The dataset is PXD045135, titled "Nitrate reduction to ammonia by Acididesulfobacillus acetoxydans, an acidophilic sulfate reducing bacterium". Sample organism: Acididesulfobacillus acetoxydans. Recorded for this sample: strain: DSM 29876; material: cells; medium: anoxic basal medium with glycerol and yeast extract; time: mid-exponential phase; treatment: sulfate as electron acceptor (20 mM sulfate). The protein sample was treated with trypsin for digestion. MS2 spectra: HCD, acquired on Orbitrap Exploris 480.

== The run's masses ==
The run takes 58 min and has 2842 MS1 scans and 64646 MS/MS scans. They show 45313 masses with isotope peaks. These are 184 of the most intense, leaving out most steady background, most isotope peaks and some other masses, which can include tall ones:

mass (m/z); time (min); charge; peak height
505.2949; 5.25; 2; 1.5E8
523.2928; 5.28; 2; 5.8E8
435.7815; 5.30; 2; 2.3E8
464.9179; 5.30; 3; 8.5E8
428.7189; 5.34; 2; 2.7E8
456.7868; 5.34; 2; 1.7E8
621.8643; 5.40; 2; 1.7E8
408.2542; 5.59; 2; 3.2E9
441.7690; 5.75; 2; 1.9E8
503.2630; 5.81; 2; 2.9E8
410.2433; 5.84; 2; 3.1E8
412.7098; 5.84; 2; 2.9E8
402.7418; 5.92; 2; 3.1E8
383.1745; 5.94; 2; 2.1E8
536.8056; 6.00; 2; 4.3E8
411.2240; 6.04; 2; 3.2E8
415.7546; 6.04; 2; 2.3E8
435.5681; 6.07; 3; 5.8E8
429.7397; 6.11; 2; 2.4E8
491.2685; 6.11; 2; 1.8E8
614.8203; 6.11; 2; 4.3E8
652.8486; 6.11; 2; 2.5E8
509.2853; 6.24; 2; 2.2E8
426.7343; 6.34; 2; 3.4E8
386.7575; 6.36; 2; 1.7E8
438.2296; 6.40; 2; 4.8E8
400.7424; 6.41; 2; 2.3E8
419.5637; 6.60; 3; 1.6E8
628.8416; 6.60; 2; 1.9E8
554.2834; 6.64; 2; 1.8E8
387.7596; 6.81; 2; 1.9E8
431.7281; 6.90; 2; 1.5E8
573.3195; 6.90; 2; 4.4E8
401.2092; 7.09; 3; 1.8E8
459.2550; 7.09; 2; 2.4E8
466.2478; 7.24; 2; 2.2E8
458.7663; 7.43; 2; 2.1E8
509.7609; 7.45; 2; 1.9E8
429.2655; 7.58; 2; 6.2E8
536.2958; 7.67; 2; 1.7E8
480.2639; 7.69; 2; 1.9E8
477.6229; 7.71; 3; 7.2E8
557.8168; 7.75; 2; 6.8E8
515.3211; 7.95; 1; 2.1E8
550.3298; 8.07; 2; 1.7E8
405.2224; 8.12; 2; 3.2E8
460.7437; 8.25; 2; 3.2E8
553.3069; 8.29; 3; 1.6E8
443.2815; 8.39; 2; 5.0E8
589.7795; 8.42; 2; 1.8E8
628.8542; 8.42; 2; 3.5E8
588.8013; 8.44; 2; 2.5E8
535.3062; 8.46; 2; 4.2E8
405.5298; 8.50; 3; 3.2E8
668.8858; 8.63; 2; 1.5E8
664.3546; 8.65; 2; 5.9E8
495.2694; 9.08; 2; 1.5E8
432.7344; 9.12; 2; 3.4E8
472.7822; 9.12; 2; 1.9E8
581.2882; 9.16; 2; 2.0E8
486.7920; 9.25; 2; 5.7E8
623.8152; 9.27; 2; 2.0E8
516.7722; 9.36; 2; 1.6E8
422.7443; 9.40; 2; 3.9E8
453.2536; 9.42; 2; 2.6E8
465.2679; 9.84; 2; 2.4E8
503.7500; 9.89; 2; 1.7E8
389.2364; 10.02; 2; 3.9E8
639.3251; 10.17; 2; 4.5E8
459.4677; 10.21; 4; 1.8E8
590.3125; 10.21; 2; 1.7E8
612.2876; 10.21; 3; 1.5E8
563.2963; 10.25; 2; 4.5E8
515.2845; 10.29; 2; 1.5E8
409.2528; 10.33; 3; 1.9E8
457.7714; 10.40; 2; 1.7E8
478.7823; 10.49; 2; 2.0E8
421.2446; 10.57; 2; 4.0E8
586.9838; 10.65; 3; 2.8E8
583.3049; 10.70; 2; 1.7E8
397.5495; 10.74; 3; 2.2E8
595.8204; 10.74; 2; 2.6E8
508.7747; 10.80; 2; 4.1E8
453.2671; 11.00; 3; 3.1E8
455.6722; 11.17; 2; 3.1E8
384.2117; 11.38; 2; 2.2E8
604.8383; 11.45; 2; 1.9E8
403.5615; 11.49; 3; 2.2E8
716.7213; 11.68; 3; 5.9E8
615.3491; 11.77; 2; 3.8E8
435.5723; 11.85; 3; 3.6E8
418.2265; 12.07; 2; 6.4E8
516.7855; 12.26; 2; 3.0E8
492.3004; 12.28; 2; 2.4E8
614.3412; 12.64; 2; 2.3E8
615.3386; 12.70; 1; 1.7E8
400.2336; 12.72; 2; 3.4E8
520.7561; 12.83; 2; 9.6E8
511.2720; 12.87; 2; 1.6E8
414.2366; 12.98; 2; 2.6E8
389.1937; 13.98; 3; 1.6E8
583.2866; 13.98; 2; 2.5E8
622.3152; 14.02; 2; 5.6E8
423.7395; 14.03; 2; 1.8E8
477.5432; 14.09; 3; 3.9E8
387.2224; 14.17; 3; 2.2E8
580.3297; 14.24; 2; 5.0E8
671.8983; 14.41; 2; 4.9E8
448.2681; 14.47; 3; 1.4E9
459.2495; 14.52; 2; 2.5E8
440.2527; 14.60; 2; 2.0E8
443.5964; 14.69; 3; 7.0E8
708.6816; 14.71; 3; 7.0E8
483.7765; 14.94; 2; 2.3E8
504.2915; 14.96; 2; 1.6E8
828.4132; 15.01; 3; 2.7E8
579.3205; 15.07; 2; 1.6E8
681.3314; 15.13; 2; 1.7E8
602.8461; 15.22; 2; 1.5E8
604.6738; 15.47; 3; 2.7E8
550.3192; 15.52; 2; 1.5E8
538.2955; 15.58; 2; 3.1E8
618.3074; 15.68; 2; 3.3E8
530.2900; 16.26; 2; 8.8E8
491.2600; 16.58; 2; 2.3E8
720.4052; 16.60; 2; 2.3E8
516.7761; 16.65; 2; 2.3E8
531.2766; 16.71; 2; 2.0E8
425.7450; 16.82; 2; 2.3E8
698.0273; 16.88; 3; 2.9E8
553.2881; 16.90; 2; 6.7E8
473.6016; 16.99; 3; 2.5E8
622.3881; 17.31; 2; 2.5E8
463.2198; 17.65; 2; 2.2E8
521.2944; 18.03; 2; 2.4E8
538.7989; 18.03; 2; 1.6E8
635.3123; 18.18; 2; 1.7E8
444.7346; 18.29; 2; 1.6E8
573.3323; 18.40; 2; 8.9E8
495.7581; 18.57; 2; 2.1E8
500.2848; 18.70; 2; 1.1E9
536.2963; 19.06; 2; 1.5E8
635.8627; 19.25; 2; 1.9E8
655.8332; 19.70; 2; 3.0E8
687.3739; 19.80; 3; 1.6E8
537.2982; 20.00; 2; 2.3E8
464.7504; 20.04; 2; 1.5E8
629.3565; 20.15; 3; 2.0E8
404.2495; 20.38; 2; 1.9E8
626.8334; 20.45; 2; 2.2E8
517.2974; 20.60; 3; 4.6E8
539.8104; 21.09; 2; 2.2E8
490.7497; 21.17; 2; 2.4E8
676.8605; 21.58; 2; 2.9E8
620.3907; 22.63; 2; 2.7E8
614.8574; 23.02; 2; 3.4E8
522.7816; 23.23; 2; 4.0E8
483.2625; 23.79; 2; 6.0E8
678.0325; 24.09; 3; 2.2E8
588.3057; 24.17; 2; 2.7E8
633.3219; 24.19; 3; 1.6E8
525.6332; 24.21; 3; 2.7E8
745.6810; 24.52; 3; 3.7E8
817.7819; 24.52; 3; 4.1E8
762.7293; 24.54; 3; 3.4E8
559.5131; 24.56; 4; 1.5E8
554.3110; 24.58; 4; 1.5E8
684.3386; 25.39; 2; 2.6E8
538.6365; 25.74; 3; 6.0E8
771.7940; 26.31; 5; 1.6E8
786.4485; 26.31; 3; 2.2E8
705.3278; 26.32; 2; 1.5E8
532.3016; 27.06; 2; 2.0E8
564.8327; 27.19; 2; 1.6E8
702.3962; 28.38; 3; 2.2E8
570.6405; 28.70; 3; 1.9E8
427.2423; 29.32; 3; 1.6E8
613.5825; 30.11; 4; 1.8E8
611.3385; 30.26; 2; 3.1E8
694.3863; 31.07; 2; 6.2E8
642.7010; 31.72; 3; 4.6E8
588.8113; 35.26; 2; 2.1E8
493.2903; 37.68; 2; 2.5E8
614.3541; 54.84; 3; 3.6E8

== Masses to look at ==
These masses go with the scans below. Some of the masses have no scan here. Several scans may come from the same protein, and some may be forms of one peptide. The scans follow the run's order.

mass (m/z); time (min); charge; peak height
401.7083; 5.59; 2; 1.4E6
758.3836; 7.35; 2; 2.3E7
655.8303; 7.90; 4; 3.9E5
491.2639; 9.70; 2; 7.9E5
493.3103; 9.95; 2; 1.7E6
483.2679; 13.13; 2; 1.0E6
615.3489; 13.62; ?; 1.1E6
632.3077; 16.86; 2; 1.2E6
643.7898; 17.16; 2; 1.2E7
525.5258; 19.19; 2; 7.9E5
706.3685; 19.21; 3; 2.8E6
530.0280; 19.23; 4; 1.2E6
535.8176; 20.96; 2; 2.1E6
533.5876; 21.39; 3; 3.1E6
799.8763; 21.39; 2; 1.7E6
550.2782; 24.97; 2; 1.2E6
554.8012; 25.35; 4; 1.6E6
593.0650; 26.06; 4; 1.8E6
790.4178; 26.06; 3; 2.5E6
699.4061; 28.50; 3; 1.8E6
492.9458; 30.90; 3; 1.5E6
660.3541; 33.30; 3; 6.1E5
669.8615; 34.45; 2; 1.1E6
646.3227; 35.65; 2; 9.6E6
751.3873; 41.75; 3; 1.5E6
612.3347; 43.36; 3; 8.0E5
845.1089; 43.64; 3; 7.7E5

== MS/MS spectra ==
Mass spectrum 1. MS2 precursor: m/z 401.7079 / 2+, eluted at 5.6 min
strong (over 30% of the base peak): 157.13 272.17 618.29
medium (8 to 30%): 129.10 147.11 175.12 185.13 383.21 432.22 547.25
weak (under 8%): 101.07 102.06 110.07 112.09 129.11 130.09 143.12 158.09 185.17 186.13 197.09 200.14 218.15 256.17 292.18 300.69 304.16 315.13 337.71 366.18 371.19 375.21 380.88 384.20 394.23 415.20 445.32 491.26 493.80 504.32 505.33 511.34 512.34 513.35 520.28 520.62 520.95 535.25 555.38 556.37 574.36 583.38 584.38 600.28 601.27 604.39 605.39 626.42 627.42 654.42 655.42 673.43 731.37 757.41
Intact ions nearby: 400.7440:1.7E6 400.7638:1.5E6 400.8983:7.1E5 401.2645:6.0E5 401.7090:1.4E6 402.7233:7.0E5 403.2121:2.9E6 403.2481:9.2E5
Proposed sequence: ALADQER
Confidence: 99%
From: DNA polymerase III, clamp loader complex, gamma/delta/delta subunit, C-terminal (DEACI_1484, A0A8S0WG33)
Matched peaks:
101.07 → imm Q
102.06 → imm E
112.09 → imm R-NH3
129.11 → imm R
157.13 → a2
158.09 → y1-NH3
175.12 → y1
185.13 → b2
256.17 → b3
304.16 → y2
315.13 → int(ADQ)
371.19 → b4
415.20 → y3-NH3
432.22 → y3
547.25 → y4
600.28 → y5-H2O
601.27 → y5-NH3
618.29 → y5
731.37 → y6

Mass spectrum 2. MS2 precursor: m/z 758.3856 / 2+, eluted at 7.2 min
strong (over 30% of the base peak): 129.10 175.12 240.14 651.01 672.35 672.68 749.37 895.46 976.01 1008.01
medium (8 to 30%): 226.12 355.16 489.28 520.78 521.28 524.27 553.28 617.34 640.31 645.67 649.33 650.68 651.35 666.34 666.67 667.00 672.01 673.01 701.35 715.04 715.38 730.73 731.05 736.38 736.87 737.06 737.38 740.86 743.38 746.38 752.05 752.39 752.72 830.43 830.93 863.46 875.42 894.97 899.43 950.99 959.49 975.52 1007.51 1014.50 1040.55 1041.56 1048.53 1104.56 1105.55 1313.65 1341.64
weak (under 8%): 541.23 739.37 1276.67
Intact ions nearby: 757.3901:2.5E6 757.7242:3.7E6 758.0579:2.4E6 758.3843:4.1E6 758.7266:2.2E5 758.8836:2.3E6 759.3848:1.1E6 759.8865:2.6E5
Proposed sequence: GGSPSVREETGAGGVR
Confidence: 90%
From: Chemotaxis protein CheA (DEACI_0275, A0A8S0VYF8)
Matched peaks:
175.12 → y1
617.34 → y7
649.33 → y13-NH3++
701.35 → y14++
746.38 → y8
749.37 → prec-H2O++
875.42 → y9
899.43 → b9
1014.50 → y10-NH3
1313.65 → a15
1341.64 → b15

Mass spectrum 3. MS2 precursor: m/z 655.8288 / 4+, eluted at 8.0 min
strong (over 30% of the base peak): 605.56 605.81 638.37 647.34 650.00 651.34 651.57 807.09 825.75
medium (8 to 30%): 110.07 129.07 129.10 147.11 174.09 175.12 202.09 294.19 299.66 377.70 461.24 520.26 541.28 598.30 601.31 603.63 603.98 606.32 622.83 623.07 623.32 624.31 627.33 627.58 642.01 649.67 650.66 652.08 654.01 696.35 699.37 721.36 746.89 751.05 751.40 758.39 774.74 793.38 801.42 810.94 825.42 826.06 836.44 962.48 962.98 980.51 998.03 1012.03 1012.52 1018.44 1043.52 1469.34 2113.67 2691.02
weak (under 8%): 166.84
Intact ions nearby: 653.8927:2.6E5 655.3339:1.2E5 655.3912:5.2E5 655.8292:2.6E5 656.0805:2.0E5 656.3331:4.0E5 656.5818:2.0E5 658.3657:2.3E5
Proposed sequence: GGSPSVREETGAGGVRNSPAGVHGAADK
Confidence: 90%
From: Chemotaxis protein CheA (DEACI_0275, A0A8S0VYF8)
Matched peaks:
110.07 → imm H
129.10 → y1-H2O
147.11 → y1
174.09 → a3
202.09 → b3
299.66 → y6++
377.70 → y8++
461.24 → y5
598.30 → y6
624.31 → b7-NH3
627.33 → y26++++
627.58 → y26++++ 13C
651.34 → prec-H2O++++
651.57 → prec-NH3++++
774.74 → y24+++
807.09 → y25+++
962.48 → b21++
962.98 → b21++ 13C

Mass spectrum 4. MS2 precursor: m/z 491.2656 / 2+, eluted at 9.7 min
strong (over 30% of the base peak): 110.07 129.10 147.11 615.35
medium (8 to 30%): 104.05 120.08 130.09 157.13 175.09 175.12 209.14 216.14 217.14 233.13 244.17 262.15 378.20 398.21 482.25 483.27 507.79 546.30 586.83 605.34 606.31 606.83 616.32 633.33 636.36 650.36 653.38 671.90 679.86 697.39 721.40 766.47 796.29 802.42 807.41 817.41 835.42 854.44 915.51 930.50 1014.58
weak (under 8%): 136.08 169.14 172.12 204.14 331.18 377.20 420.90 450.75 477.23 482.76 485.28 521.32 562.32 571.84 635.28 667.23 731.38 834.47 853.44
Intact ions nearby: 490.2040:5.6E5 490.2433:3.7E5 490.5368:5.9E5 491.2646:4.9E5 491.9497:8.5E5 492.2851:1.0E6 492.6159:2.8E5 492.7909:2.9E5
Proposed sequence: M[+15.9949]LAEFRAK
Confidence: 99%
From: Transcriptional regulator, AbrB (DEACI_2905, A0A8S0XCE1)
Matched peaks:
104.05 → imm M
120.08 → imm F
129.10 → y1-H2O
130.09 → y1-NH3
147.11 → y1
233.13 → a2
482.25 → prec-H2O++
521.32 → y4
633.33 → y5-NH3
650.36 → y5
721.40 → y6
817.41 → b7-H2O
835.42 → b7
Likely interfering peptide: MLSKVLAEQKRGN/3 at m/z 491.95, with y6 731.38, y7 802.42, y8 915.51, y9 1014.58

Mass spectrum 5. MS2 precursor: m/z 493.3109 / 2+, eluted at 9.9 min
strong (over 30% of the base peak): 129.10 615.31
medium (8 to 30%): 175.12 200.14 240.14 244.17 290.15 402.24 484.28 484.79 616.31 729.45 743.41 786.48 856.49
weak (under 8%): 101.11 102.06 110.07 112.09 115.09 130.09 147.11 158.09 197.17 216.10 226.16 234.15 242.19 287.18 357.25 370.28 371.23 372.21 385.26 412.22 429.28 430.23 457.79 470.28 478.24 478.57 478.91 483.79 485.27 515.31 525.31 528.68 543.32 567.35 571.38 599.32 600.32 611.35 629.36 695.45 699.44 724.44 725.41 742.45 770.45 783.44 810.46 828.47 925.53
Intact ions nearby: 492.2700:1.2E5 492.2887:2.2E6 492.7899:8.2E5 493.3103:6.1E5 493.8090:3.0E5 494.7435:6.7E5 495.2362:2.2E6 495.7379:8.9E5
Proposed sequence: AKSQITIPK
Confidence: 99%
From: Transcriptional regulator, AbrB (DEACI_2905, A0A8S0XCE1)
Matched peaks:
101.11 → imm K
129.10 → y1-H2O
130.09 → y1-NH3
147.11 → y1
200.14 → b2
226.16 → y2-H2O
244.17 → y2
287.18 → b3
357.25 → y3
430.23 → int(SQIT)
457.79 → y8++
484.79 → prec-NH3++
571.38 → y5
611.35 → b6-H2O
629.36 → b6
699.44 → y6
724.44 → b7-H2O
742.45 → b7
786.48 → y7

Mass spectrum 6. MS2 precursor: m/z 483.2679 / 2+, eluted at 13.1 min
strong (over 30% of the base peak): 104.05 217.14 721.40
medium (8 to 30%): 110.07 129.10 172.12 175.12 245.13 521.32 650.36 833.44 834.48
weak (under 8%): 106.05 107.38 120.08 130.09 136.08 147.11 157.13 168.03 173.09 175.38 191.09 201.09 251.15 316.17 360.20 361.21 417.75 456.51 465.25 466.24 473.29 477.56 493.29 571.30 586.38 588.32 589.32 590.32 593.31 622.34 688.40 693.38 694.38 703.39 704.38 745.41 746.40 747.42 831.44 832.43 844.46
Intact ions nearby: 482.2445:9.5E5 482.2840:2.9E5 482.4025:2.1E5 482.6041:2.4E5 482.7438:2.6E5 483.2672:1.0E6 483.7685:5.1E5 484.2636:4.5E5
Against scan 4, this peptide measures about 16.00 Da lighter. Recurring here: that scan's y1, y4, y5 and y6.
Proposed sequence: MLAEFRAK
Confidence: 99%
From: Transcriptional regulator, AbrB (DEACI_2905, A0A8S0XCE1)
Matched peaks:
104.05 → imm M
120.08 → imm F
129.10 → y1-H2O
130.09 → y1-NH3
147.11 → y1
173.09 → int(AE-CO)
201.09 → int(AE)
217.14 → a2
245.13 → b2
316.17 → b3
361.21 → y6++
417.75 → y7++
521.32 → y4
650.36 → y5
703.39 → y6-H2O
704.38 → y6-NH3
721.40 → y6
834.48 → y7

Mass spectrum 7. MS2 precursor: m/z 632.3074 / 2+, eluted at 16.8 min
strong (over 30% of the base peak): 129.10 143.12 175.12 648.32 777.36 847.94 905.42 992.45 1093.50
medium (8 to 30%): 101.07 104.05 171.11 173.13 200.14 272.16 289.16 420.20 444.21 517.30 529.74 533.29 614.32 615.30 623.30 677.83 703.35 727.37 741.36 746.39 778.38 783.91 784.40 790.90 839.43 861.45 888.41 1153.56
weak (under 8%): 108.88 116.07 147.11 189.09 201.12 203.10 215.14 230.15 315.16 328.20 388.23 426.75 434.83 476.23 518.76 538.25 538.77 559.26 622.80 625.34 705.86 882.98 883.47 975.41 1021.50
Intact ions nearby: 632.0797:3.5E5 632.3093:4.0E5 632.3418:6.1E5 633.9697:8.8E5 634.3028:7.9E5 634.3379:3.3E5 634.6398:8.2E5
Proposed sequence: GITSQEDLMNR
Confidence: 99%
From: Uncharacterized protein (DEACI_1135, A0A8S0WF03)
Matched peaks:
101.07 → imm Q
104.05 → imm M
143.12 → a2
171.11 → b2
175.12 → y1
189.09 → int(TS)
215.14 → int(IT)
272.16 → b3
289.16 → y2
420.20 → y3
444.21 → y7-H2O++
533.29 → y4
538.25 → y9-H2O++
623.30 → prec-H2O++
648.32 → y5
777.36 → y6
905.42 → y7
992.45 → y8
1093.50 → y9

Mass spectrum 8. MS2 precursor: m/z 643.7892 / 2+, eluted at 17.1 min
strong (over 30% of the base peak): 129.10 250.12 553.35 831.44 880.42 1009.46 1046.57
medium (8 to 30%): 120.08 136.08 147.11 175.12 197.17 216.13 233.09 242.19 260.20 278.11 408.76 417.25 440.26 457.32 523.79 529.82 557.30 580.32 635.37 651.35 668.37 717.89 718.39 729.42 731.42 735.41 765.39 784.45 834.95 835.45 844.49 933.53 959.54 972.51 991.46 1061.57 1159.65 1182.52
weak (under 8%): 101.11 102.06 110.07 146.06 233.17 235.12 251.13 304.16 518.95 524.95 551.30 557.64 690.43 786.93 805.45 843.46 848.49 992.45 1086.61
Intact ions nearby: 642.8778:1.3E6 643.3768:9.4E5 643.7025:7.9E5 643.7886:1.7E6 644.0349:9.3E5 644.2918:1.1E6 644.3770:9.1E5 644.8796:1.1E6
Proposed sequence: NYEDNAYLER
Confidence: 99%
From: Oligoendopeptidase F (DEACI_1068, A0A8S0Y288)
Matched peaks:
102.06 → imm E
136.08 → imm Y
175.12 → y1
250.12 → a2
278.11 → b2
304.16 → y2
417.25 → y3
580.32 → y4
651.35 → y5
765.39 → y6
880.42 → y7
991.46 → y8-H2O
1009.46 → y8
Likely interfering peptide: M[+15.9949]KIKDVIIENPEKDLK/3 at m/z 643.70, with y1 147.11, y2 260.20, y6 729.42, b6 731.42, y7 843.46, y8 972.51

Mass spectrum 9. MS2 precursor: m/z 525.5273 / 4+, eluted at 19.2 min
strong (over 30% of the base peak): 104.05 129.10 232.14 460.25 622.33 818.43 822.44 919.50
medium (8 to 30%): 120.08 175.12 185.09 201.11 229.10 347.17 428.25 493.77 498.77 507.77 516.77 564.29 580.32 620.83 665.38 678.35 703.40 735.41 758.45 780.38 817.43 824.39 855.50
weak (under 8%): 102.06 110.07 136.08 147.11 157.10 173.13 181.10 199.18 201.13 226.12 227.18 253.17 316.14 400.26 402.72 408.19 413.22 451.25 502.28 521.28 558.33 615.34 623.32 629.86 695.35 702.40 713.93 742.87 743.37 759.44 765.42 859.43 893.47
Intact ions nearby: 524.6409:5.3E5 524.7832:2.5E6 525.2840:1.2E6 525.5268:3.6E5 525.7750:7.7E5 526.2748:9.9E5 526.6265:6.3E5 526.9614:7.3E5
Proposed sequence: KGITSQEDLMNRINT[-18.0106]GSPR
Confidence: 20%
Close rivals: KGITSQEDLMNRINTGS[-18.0106]PR (prob. 15%); something unlisted (prob. 65%)
The fragments leave the site open.
From: Uncharacterized protein (DEACI_1135, A0A8S0WF03), if the peptide is right
Matched peaks (first sequence):
102.06 → imm E
104.05 → imm M
175.12 → y1
400.26 → b4
498.77 → y9++
521.28 → prec-NH3++++
564.29 → y10++
615.34 → b6
620.83 → y11++
678.35 → y12++
742.87 → y13++
743.37 → y13++ 13C
859.43 → b8

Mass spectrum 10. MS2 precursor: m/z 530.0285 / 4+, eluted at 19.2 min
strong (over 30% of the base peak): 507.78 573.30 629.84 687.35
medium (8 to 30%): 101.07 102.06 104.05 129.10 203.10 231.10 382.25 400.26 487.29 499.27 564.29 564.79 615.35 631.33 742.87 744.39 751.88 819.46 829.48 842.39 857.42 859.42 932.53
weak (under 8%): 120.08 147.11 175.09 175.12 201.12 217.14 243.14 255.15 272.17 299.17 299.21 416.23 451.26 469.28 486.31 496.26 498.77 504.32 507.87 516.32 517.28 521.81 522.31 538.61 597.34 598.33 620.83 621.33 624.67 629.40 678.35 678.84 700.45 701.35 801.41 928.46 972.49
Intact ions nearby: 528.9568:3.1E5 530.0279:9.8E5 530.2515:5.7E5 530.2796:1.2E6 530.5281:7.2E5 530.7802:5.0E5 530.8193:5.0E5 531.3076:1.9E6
Proposed sequence: KGITSQEDLMNRINTGSPR
Confidence: 99%
From: Uncharacterized protein (DEACI_1135, A0A8S0WF03)
Matched peaks:
101.07 → imm Q
102.06 → imm E
104.05 → imm M
175.12 → y1
255.15 → y2-NH3
272.17 → y2
299.17 → b6-H2O++
299.21 → b3
382.25 → b4-H2O
400.26 → b4
416.23 → y4
469.28 → b5-H2O
487.29 → b5
496.26 → b13+++
498.77 → y9-H2O++
499.27 → y5-H2O
507.78 → y9++
517.28 → y5
564.29 → y10-H2O++
564.79 → y10-NH3++
573.30 → y10++
597.34 → b6-H2O
598.33 → b6-NH3
615.35 → b6
620.83 → y11-H2O++
621.33 → y11-NH3++
629.84 → y11++
631.33 → y6
678.35 → b12-H2O++
678.84 → b12-NH3++
687.35 → b12++
742.87 → y13-H2O++
744.39 → b7
751.88 → y13++
842.39 → b8-NH3
859.42 → b8
972.49 → b9

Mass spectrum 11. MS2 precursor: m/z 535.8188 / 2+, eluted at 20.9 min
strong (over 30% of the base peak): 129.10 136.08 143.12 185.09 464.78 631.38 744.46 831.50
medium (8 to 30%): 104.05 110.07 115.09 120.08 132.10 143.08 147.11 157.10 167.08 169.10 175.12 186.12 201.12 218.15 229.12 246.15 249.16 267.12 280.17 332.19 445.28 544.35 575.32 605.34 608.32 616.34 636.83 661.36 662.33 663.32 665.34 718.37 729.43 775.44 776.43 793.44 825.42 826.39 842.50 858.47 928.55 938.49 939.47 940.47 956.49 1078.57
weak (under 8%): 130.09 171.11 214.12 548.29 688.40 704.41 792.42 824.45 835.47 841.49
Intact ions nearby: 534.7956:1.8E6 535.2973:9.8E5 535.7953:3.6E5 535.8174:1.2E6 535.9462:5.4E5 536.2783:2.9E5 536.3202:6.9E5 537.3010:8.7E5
Proposed sequence: AAPSLSVLNAK
Confidence: 99%
From: Methyltransferase (DEACI_1278, A0A8S0Y2C6)
Matched peaks:
115.09 → a2
129.10 → y1-H2O
130.09 → y1-NH3
143.08 → b2
147.11 → y1
201.12 → y2-NH3
218.15 → y2
332.19 → y3
445.28 → y4
464.78 → y9++
544.35 → y5
631.38 → y6
744.46 → y7
831.50 → y8
835.47 → b9-H2O
928.55 → y9

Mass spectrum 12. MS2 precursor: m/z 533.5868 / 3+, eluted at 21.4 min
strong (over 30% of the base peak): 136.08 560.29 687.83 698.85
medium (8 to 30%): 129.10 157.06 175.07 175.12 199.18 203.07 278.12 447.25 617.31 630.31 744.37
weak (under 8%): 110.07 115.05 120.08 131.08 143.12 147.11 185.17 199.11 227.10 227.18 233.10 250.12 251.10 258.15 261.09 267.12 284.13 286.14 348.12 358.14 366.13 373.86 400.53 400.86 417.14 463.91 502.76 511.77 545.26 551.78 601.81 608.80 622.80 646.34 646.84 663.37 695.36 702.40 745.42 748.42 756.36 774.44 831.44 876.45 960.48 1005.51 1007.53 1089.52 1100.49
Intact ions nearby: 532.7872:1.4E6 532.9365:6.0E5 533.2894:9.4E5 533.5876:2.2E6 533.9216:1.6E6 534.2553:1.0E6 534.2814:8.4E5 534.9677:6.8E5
Proposed sequence: SDYNPEMVANFRR
Confidence: 99%
From: Oligoendopeptidase F (DEACI_1068, A0A8S0Y288)
Matched peaks:
120.08 → imm F
136.08 → imm Y
175.07 → a2
175.12 → y1
199.11 → int(PE-CO)
203.07 → b2
227.10 → int(PE)
250.12 → int(YN-CO)
278.12 → int(YN)
348.12 → b3-H2O
358.14 → int(PEM)
366.13 → b3
447.25 → y7++
502.76 → y8-H2O++
511.77 → y8++
551.78 → y9-NH3++
560.29 → y9++
608.80 → y10-NH3++
617.31 → y10++
646.34 → y5-NH3
663.37 → y5
698.85 → y11++
745.42 → y6-NH3
756.36 → y12++
876.45 → y7-NH3
1005.51 → y8-NH3
Likely interfering peptide: LLDGLEEEARAEQK/3 at m/z 534.28, with y1 147.11, b2 227.18, y6 702.40, y7 831.44, y8 960.48, y9 1089.52

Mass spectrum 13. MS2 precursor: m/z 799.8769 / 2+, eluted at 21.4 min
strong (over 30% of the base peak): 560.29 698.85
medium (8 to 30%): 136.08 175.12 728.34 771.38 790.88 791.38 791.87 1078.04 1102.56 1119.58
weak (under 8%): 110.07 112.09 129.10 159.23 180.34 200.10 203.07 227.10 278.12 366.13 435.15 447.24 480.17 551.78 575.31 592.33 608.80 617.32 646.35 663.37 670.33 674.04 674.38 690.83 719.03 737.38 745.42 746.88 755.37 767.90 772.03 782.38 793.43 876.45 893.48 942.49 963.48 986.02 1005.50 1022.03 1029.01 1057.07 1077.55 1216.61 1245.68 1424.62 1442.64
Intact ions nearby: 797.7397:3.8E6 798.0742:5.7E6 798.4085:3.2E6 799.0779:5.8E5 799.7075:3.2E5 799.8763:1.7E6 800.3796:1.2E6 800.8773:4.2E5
The same neutral mass as scan 12, at another charge and at about the same time. Shared peaks include that scan's b2, b3, y1, y5, y7++, y9++, y10++ and y11++.
Proposed sequence: SDYNPEMVANFRR
Confidence: 99%
From: Oligoendopeptidase F (DEACI_1068, A0A8S0Y288)
Matched peaks:
112.09 → imm R-NH3
136.08 → imm Y
175.12 → y1
203.07 → b2
227.10 → int(PE)
278.12 → int(YN)
366.13 → b3
447.24 → y7++
480.17 → b4
551.78 → y9-NH3++
560.29 → y9++
575.31 → y4-NH3
592.33 → y4
608.80 → y10-NH3++
617.32 → y10++
646.35 → y5-NH3
663.37 → y5
698.85 → y11++
745.42 → y6-NH3
790.88 → prec-H2O++
791.38 → prec-H2O++ 13C
876.45 → y7-NH3
893.48 → y7
1005.50 → y8-NH3
1102.56 → y9-NH3
1119.58 → y9
1216.61 → y10-NH3
1424.62 → b12

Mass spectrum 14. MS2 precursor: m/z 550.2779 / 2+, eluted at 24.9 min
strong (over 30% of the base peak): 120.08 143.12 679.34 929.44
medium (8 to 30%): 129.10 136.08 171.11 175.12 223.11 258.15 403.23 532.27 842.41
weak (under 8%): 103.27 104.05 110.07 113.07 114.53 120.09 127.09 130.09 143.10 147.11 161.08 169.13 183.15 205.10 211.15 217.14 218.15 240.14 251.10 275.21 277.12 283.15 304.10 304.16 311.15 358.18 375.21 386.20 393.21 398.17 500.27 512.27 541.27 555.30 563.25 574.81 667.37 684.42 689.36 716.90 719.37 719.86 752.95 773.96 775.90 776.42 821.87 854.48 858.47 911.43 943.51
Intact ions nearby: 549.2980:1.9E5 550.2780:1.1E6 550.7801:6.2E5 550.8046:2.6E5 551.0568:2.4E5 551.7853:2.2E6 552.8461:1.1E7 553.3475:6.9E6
Proposed sequence: GISYFEVER
Confidence: 99%
From: Ribonuclease P protein component (rnpA, A0A8S0WVS2)
Matched peaks:
120.08 → imm F
136.08 → imm Y
143.12 → a2
171.11 → b2
175.12 → y1
223.11 → int(SY-CO)
240.14 → b3-H2O
251.10 → int(SY)
258.15 → b3
277.12 → int(FE)
304.16 → y2
386.20 → y3-NH3
403.23 → y3
532.27 → y4
541.27 → prec-H2O++
679.34 → y5
842.41 → y6
911.43 → y7-H2O
929.44 → y7

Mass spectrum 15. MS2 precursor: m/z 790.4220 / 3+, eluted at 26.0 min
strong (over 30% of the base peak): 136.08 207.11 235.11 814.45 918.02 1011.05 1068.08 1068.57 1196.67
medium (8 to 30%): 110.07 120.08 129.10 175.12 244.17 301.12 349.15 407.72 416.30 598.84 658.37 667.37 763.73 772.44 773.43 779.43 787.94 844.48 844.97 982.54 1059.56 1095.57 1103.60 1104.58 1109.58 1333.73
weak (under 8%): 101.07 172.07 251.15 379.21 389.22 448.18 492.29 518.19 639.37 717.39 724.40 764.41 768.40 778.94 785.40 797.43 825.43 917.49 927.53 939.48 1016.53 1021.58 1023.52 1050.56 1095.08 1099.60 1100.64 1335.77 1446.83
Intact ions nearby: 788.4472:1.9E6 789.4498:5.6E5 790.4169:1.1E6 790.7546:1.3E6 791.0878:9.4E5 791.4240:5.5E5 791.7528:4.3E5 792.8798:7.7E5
Proposed sequence: YANGEFIQIHPTAIPGEDKLR
Confidence: 99%
From: succinate dehydrogenase (DEACI_2530, A0A8S0X5Q6)
Matched peaks:
101.07 → imm Q
110.07 → imm H
120.08 → imm F
136.08 → imm Y
172.07 → int(NG)
175.12 → y1
207.11 → a2
235.11 → b2
251.15 → int(IH)
301.12 → int(NGE)
349.15 → b3
379.21 → int(QIH)
389.22 → int(FIQ)
407.72 → y7++
416.30 → y3
448.18 → int(NGEF)
518.19 → b5-NH3
598.84 → y11++
658.37 → y12-H2O++
667.37 → y12++
717.39 → y6
778.94 → y14-H2O++
779.43 → y14-NH3++
787.94 → y14++
797.43 → y7-NH3
814.45 → y7
844.48 → y15++
918.02 → y16++
927.53 → y8
982.54 → y17++
1011.05 → y18++
1059.56 → y19-NH3++
1068.08 → y19++
1068.57 → y19++ 13C
1095.08 → y20-NH3++
1099.60 → y10
1103.60 → y20++
1196.67 → y11
1333.73 → y12
1446.83 → y13

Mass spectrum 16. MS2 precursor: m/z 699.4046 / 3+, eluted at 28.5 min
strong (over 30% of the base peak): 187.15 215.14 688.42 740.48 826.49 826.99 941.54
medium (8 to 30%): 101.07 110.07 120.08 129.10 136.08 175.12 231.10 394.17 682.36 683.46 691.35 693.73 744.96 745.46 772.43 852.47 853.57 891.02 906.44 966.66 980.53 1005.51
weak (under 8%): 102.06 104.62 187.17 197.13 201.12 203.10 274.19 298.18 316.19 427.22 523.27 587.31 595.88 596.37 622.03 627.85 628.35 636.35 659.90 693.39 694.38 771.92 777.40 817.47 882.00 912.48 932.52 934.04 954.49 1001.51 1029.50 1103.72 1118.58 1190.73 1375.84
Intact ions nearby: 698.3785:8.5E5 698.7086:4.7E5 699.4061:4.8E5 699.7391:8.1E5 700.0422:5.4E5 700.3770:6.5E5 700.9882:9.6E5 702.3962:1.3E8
Proposed sequence: TLTEYLGQSHILGPGKLLR
Confidence: 99%
From: DNA polymerase III, clamp loader complex, gamma/delta/delta subunit, C-terminal (DEACI_1484, A0A8S0WG33)
Matched peaks:
101.07 → imm Q
102.06 → imm E
110.07 → imm H
136.08 → imm Y
175.12 → y1
187.15 → a2
197.13 → b2-H2O
203.10 → int(TE-CO)
215.14 → b2
231.10 → int(TE)
298.18 → b3-H2O
316.19 → b3
394.17 → int(TEY)
427.22 → b4-H2O
595.88 → y11++
659.90 → y12++
683.46 → y6
688.42 → y13++
693.39 → prec-H2O+++
693.73 → prec-NH3+++
740.48 → y7
744.96 → y14++
745.46 → y14++ 13C
826.49 → y15++
826.99 → y15++ 13C
853.57 → y8
882.00 → y16-H2O++
891.02 → y16++
932.52 → y17-H2O++
941.54 → y17++
966.66 → y9
1103.72 → y10
1190.73 → y11
1375.84 → y13
Likely interfering peptide: RVGAEYTEVLQGLGVHDVR/3 at m/z 700.04, with y2 274.19, y8 852.47, b8 906.44, y9 980.53, b9 1005.51, b10 1118.58

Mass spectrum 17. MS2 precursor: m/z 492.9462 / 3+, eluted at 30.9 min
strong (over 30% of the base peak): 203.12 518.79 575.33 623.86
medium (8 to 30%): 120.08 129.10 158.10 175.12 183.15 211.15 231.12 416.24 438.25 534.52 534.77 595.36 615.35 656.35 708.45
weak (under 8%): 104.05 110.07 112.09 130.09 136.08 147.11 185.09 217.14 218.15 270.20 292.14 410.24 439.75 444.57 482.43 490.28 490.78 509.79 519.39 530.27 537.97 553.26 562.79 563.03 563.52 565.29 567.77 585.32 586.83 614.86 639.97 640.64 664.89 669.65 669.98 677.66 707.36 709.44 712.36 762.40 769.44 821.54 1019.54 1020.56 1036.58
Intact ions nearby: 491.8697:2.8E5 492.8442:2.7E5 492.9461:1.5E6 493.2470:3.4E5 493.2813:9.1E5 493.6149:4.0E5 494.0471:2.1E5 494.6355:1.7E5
Proposed sequence: MVPIGTVFGRFPR
Confidence: 99%
From: Chemotaxis protein CheA (DEACI_0275, A0A8S0VYF8)
Matched peaks:
104.05 → imm M
112.09 → imm R-NH3
120.08 → imm F
175.12 → y1
183.15 → int(PI-CO)
203.12 → a2
211.15 → int(PI)
231.12 → b2
416.24 → y11+++
439.75 → y7++
490.28 → y8++
509.79 → y9-H2O++
518.79 → y9++
575.33 → y4
614.86 → y11-H2O++
615.35 → y5-NH3
623.86 → y11++
762.40 → y6-NH3
1019.54 → y9-NH3
1036.58 → y9

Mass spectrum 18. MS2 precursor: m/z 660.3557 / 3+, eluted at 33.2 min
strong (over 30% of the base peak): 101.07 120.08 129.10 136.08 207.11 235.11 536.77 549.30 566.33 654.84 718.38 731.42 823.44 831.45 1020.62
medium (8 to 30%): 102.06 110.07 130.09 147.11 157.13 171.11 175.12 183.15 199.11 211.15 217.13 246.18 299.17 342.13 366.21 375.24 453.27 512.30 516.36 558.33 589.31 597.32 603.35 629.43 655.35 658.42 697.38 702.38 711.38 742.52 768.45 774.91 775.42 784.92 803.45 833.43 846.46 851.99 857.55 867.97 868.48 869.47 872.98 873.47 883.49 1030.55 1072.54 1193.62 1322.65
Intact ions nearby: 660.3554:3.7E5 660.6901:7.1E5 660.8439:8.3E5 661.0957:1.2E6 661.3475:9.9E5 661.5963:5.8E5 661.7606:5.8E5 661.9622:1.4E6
Proposed sequence: YAVPLLEYFDQKHVTR
Confidence: 99%
From: Selenocysteine-specific elongation factor (DEACI_0437, A0A8S0W1S3)
Matched peaks:
101.07 → imm Q
102.06 → imm E
110.07 → imm H
120.08 → imm F
136.08 → imm Y
175.12 → y1
207.11 → a2
235.11 → b2
375.24 → y3
453.27 → int(PLLE)
512.30 → y4
549.30 → y13+++
597.32 → y9++
718.38 → y11++
768.45 → y6
774.91 → y12++
775.42 → y12++ 13C
823.44 → y13++
872.98 → y14++
883.49 → y7
1030.55 → y8
1193.62 → y9
1322.65 → y10

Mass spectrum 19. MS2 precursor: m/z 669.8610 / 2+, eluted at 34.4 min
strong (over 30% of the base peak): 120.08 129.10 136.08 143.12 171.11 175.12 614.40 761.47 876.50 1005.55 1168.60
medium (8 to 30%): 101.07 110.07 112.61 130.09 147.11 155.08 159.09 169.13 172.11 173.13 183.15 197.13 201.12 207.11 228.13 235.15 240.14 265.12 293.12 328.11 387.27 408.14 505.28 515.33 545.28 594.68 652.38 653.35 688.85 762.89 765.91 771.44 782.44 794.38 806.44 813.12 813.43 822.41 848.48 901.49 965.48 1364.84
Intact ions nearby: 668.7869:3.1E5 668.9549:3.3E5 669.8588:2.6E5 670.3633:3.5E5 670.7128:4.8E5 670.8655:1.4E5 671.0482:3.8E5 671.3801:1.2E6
Proposed sequence: AVYEDFVQLVR
Confidence: 99%
From: Methyltransferase (DEACI_1278, A0A8S0Y2C6)
Matched peaks:
101.07 → imm Q
120.08 → imm F
136.08 → imm Y
143.12 → a2
171.11 → b2
175.12 → y1
228.13 → int(VQ)
265.12 → int(YE-CO)
293.12 → int(YE)
387.27 → y3
408.14 → int(YED)
515.33 → y4
614.40 → y5
761.47 → y6
876.50 → y7
1005.55 → y8
1168.60 → y9

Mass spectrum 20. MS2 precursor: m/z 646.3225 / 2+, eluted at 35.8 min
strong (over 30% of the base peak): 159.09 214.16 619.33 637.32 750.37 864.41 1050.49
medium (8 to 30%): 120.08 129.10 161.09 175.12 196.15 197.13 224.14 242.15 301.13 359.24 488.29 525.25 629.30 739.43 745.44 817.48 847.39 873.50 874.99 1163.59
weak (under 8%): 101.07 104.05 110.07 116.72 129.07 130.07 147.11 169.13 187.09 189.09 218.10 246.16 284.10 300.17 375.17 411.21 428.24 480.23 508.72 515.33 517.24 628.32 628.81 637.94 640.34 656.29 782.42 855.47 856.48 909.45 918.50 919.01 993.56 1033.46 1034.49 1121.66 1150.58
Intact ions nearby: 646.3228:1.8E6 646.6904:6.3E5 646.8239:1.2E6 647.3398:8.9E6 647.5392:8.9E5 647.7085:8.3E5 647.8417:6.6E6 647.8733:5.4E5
Proposed sequence: QLWNMMELAR
Confidence: 99%
From: succinate dehydrogenase (DEACI_2530, A0A8S0X5Q6)
Matched peaks:
101.07 → a1
104.05 → imm M
159.09 → imm W
175.12 → y1
214.16 → a2
224.14 → b2-H2O
242.15 → b2
246.16 → y2
300.17 → int(LW)
301.13 → int(WN)
359.24 → y3
411.21 → b3-NH3
488.29 → y4
517.24 → y8-NH3++
525.25 → b4-NH3
619.33 → y5
637.32 → prec-H2O++
656.29 → b5-NH3
750.37 → y6
847.39 → y7-NH3
864.41 → y7
1033.46 → y8-NH3
1050.49 → y8
1163.59 → y9

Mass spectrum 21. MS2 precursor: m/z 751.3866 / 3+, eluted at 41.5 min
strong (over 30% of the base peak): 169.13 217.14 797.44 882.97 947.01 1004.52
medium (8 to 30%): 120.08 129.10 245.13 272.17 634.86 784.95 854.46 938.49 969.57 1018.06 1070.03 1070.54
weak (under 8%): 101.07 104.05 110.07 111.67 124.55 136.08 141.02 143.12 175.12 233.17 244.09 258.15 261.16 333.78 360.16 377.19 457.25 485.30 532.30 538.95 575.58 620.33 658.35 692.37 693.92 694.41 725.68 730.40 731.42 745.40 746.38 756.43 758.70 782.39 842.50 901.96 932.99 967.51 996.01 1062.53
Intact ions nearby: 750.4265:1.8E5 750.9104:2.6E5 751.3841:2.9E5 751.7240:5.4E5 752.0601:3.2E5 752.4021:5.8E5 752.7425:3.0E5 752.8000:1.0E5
Proposed sequence: LMDQGNPLDLLERELNEPR
Confidence: 99%
From: Selenocysteine-specific elongation factor (DEACI_0437, A0A8S0W1S3)
Matched peaks:
101.07 → imm Q
104.05 → imm M
175.12 → y1
217.14 → a2
244.09 → int(DQ)
245.13 → b2
272.17 → y2
360.16 → b3
457.25 → y7++
634.86 → y10++
692.37 → y11++
797.44 → y13++
854.46 → y14++
882.97 → y15++
938.49 → y16-NH3++
947.01 → y16++
1004.52 → y17++
1070.03 → y18++
1070.54 → y18++ 13C

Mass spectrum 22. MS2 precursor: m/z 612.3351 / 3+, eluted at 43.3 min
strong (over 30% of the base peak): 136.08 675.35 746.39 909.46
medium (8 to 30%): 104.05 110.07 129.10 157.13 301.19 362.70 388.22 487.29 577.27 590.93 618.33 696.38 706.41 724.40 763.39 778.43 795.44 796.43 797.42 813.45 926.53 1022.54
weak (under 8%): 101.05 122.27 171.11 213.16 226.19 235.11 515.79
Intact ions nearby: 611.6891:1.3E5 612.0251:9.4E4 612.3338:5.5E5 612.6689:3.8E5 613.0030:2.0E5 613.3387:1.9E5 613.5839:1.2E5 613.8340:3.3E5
Proposed sequence: LGANSLVSAIYAGMVSGPK
Confidence: 99%
From: succinate dehydrogenase (DEACI_2530, A0A8S0X5Q6)
Matched peaks:
104.05 → imm M
129.10 → y1-H2O
136.08 → imm Y
171.11 → b2
213.16 → int(LV)
235.11 → int(YA)
301.19 → y3
388.22 → y4
487.29 → y5
618.33 → y6
675.35 → y7
724.40 → b8-H2O
746.39 → y8
795.44 → b9-H2O
796.43 → b9-NH3
797.42 → y16++
813.45 → b9
909.46 → y9
926.53 → b10
1022.54 → y10

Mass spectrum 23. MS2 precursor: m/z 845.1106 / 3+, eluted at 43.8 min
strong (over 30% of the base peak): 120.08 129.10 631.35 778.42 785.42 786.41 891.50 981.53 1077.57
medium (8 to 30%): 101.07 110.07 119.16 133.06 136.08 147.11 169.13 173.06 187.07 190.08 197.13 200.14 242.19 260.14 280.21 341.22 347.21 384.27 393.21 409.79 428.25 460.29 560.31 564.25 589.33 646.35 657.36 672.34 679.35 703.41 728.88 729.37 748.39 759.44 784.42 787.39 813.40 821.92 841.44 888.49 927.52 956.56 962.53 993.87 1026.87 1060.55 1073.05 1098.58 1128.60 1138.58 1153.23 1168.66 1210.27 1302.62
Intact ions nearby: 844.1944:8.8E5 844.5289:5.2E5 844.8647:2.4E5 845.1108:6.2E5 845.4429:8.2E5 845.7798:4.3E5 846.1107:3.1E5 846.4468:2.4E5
Proposed sequence: AKIASGEQPVFDNVDALFAKLEGN
Confidence: 99%
From: Transcriptional regulator, AbrB (DEACI_2905, A0A8S0XCE1)
Matched peaks:
101.07 → imm Q
120.08 → imm F
133.06 → y1
169.13 → int(PV-CO)
173.06 → y2-NH3
187.07 → int(GE)
190.08 → y2
197.13 → int(PV)
200.14 → b2
242.19 → int(KI)
347.21 → int(FAK)
384.27 → b4
393.21 → b8++
460.29 → int(LFAK)
560.31 → y5
631.35 → y6
657.36 → b7
672.34 → int(PVFDNV)
679.35 → b13++
728.88 → b14++
778.42 → y7
785.42 → b8
786.41 → b15++
813.40 → b16-NH3++
821.92 → b16++
891.50 → y8
962.53 → y9
981.53 → b10
1060.55 → y10-NH3
1077.57 → y10
1128.60 → b11

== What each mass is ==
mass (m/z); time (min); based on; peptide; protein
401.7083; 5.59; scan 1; ALADQER; DNA polymerase III, clamp loader complex, gamma/delta/delta subunit, C-terminal (A0A8S0WG33)
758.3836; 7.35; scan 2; GGSPSVREETGAGGVR; Chemotaxis protein CheA (A0A8S0VYF8)
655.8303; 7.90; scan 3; GGSPSVREETGAGGVRNSPAGVHGAADK; Chemotaxis protein CheA (A0A8S0VYF8)
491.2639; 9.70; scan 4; M[+15.9949]LAEFRAK; Transcriptional regulator, AbrB (A0A8S0XCE1)
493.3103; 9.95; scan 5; AKSQITIPK; Transcriptional regulator, AbrB (A0A8S0XCE1)
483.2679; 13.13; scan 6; MLAEFRAK; Transcriptional regulator, AbrB (A0A8S0XCE1)
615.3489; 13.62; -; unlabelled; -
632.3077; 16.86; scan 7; GITSQEDLMNR; Uncharacterized protein (A0A8S0WF03)
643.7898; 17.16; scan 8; NYEDNAYLER; Oligoendopeptidase F (A0A8S0Y288)
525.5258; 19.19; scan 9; KGITSQEDLMNRINT[-18.0106]GSPR (only a guess); Uncharacterized protein (A0A8S0WF03), if the peptide is right
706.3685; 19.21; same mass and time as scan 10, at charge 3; KGITSQEDLMNRINTGSPR; Uncharacterized protein (A0A8S0WF03)
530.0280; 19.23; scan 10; KGITSQEDLMNRINTGSPR; Uncharacterized protein (A0A8S0WF03)
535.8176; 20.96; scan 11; AAPSLSVLNAK; Methyltransferase (A0A8S0Y2C6)
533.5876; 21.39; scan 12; SDYNPEMVANFRR; Oligoendopeptidase F (A0A8S0Y288)
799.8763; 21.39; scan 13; SDYNPEMVANFRR; Oligoendopeptidase F (A0A8S0Y288)
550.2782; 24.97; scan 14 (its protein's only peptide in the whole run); GISYFEVER; rnpA (rests on one peptide)
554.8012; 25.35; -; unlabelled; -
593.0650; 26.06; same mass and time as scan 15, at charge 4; YANGEFIQIHPTAIPGEDKLR; succinate dehydrogenase (A0A8S0X5Q6)
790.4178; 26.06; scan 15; YANGEFIQIHPTAIPGEDKLR; succinate dehydrogenase (A0A8S0X5Q6)
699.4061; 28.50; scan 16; TLTEYLGQSHILGPGKLLR; DNA polymerase III, clamp loader complex, gamma/delta/delta subunit, C-terminal (A0A8S0WG33)
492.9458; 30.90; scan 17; MVPIGTVFGRFPR; Chemotaxis protein CheA (A0A8S0VYF8)
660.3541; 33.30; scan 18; YAVPLLEYFDQKHVTR; Selenocysteine-specific elongation factor (A0A8S0W1S3)
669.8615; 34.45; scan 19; AVYEDFVQLVR; Methyltransferase (A0A8S0Y2C6)
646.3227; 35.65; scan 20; QLWNMMELAR; succinate dehydrogenase (A0A8S0X5Q6)
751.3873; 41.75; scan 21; LMDQGNPLDLLERELNEPR; Selenocysteine-specific elongation factor (A0A8S0W1S3)
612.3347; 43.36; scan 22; LGANSLVSAIYAGMVSGPK; succinate dehydrogenase (A0A8S0X5Q6)
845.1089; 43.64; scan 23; AKIASGEQPVFDNVDALFAKLEGN; Transcriptional regulator, AbrB (A0A8S0XCE1)

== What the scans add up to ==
- Scans 1 and 16: 2 peptides of DNA polymerase III, clamp loader complex, gamma/delta/delta subunit, C-terminal (DEACI_1484, A0A8S0WG33). These scans cover residues 24-42 and 178-184 of its 438 residues.
- Scans 2, 3 and 17: 3 peptides of Chemotaxis protein CheA (DEACI_0275, A0A8S0VYF8). These scans cover residues 136-163 and 413-425 of its 735 residues.
- Scans 4, 5, 6 and 23: 3 peptides of Transcriptional regulator, AbrB (DEACI_2905, A0A8S0XCE1). These scans cover residues 1-15 and 63-86 of its 86 residues.
- Scans 7 and 10: 2 peptides of Uncharacterized protein (DEACI_1135, A0A8S0WF03). These scans cover residues 45-63 of its 70 residues. Scan 9 may belong here too.
- Scans 8, 12 and 13: 2 peptides of Oligoendopeptidase F (DEACI_1068, A0A8S0Y288). These scans cover residues 226-238 and 461-470 of its 564 residues.
- Scans 11 and 19: 2 peptides of Methyltransferase (DEACI_1278, A0A8S0Y2C6). These scans cover residues 4-14 and 112-122 of its 472 residues.
- Scans 15, 20 and 22: 3 peptides of succinate dehydrogenase (DEACI_2530, A0A8S0X5Q6). These scans cover residues 224-244, 384-402 and 504-513 of its 577 residues.
- Scans 18 and 21: 2 peptides of Selenocysteine-specific elongation factor (DEACI_0437, A0A8S0W1S3). These scans cover residues 376-394 and 607-622 of its 631 residues.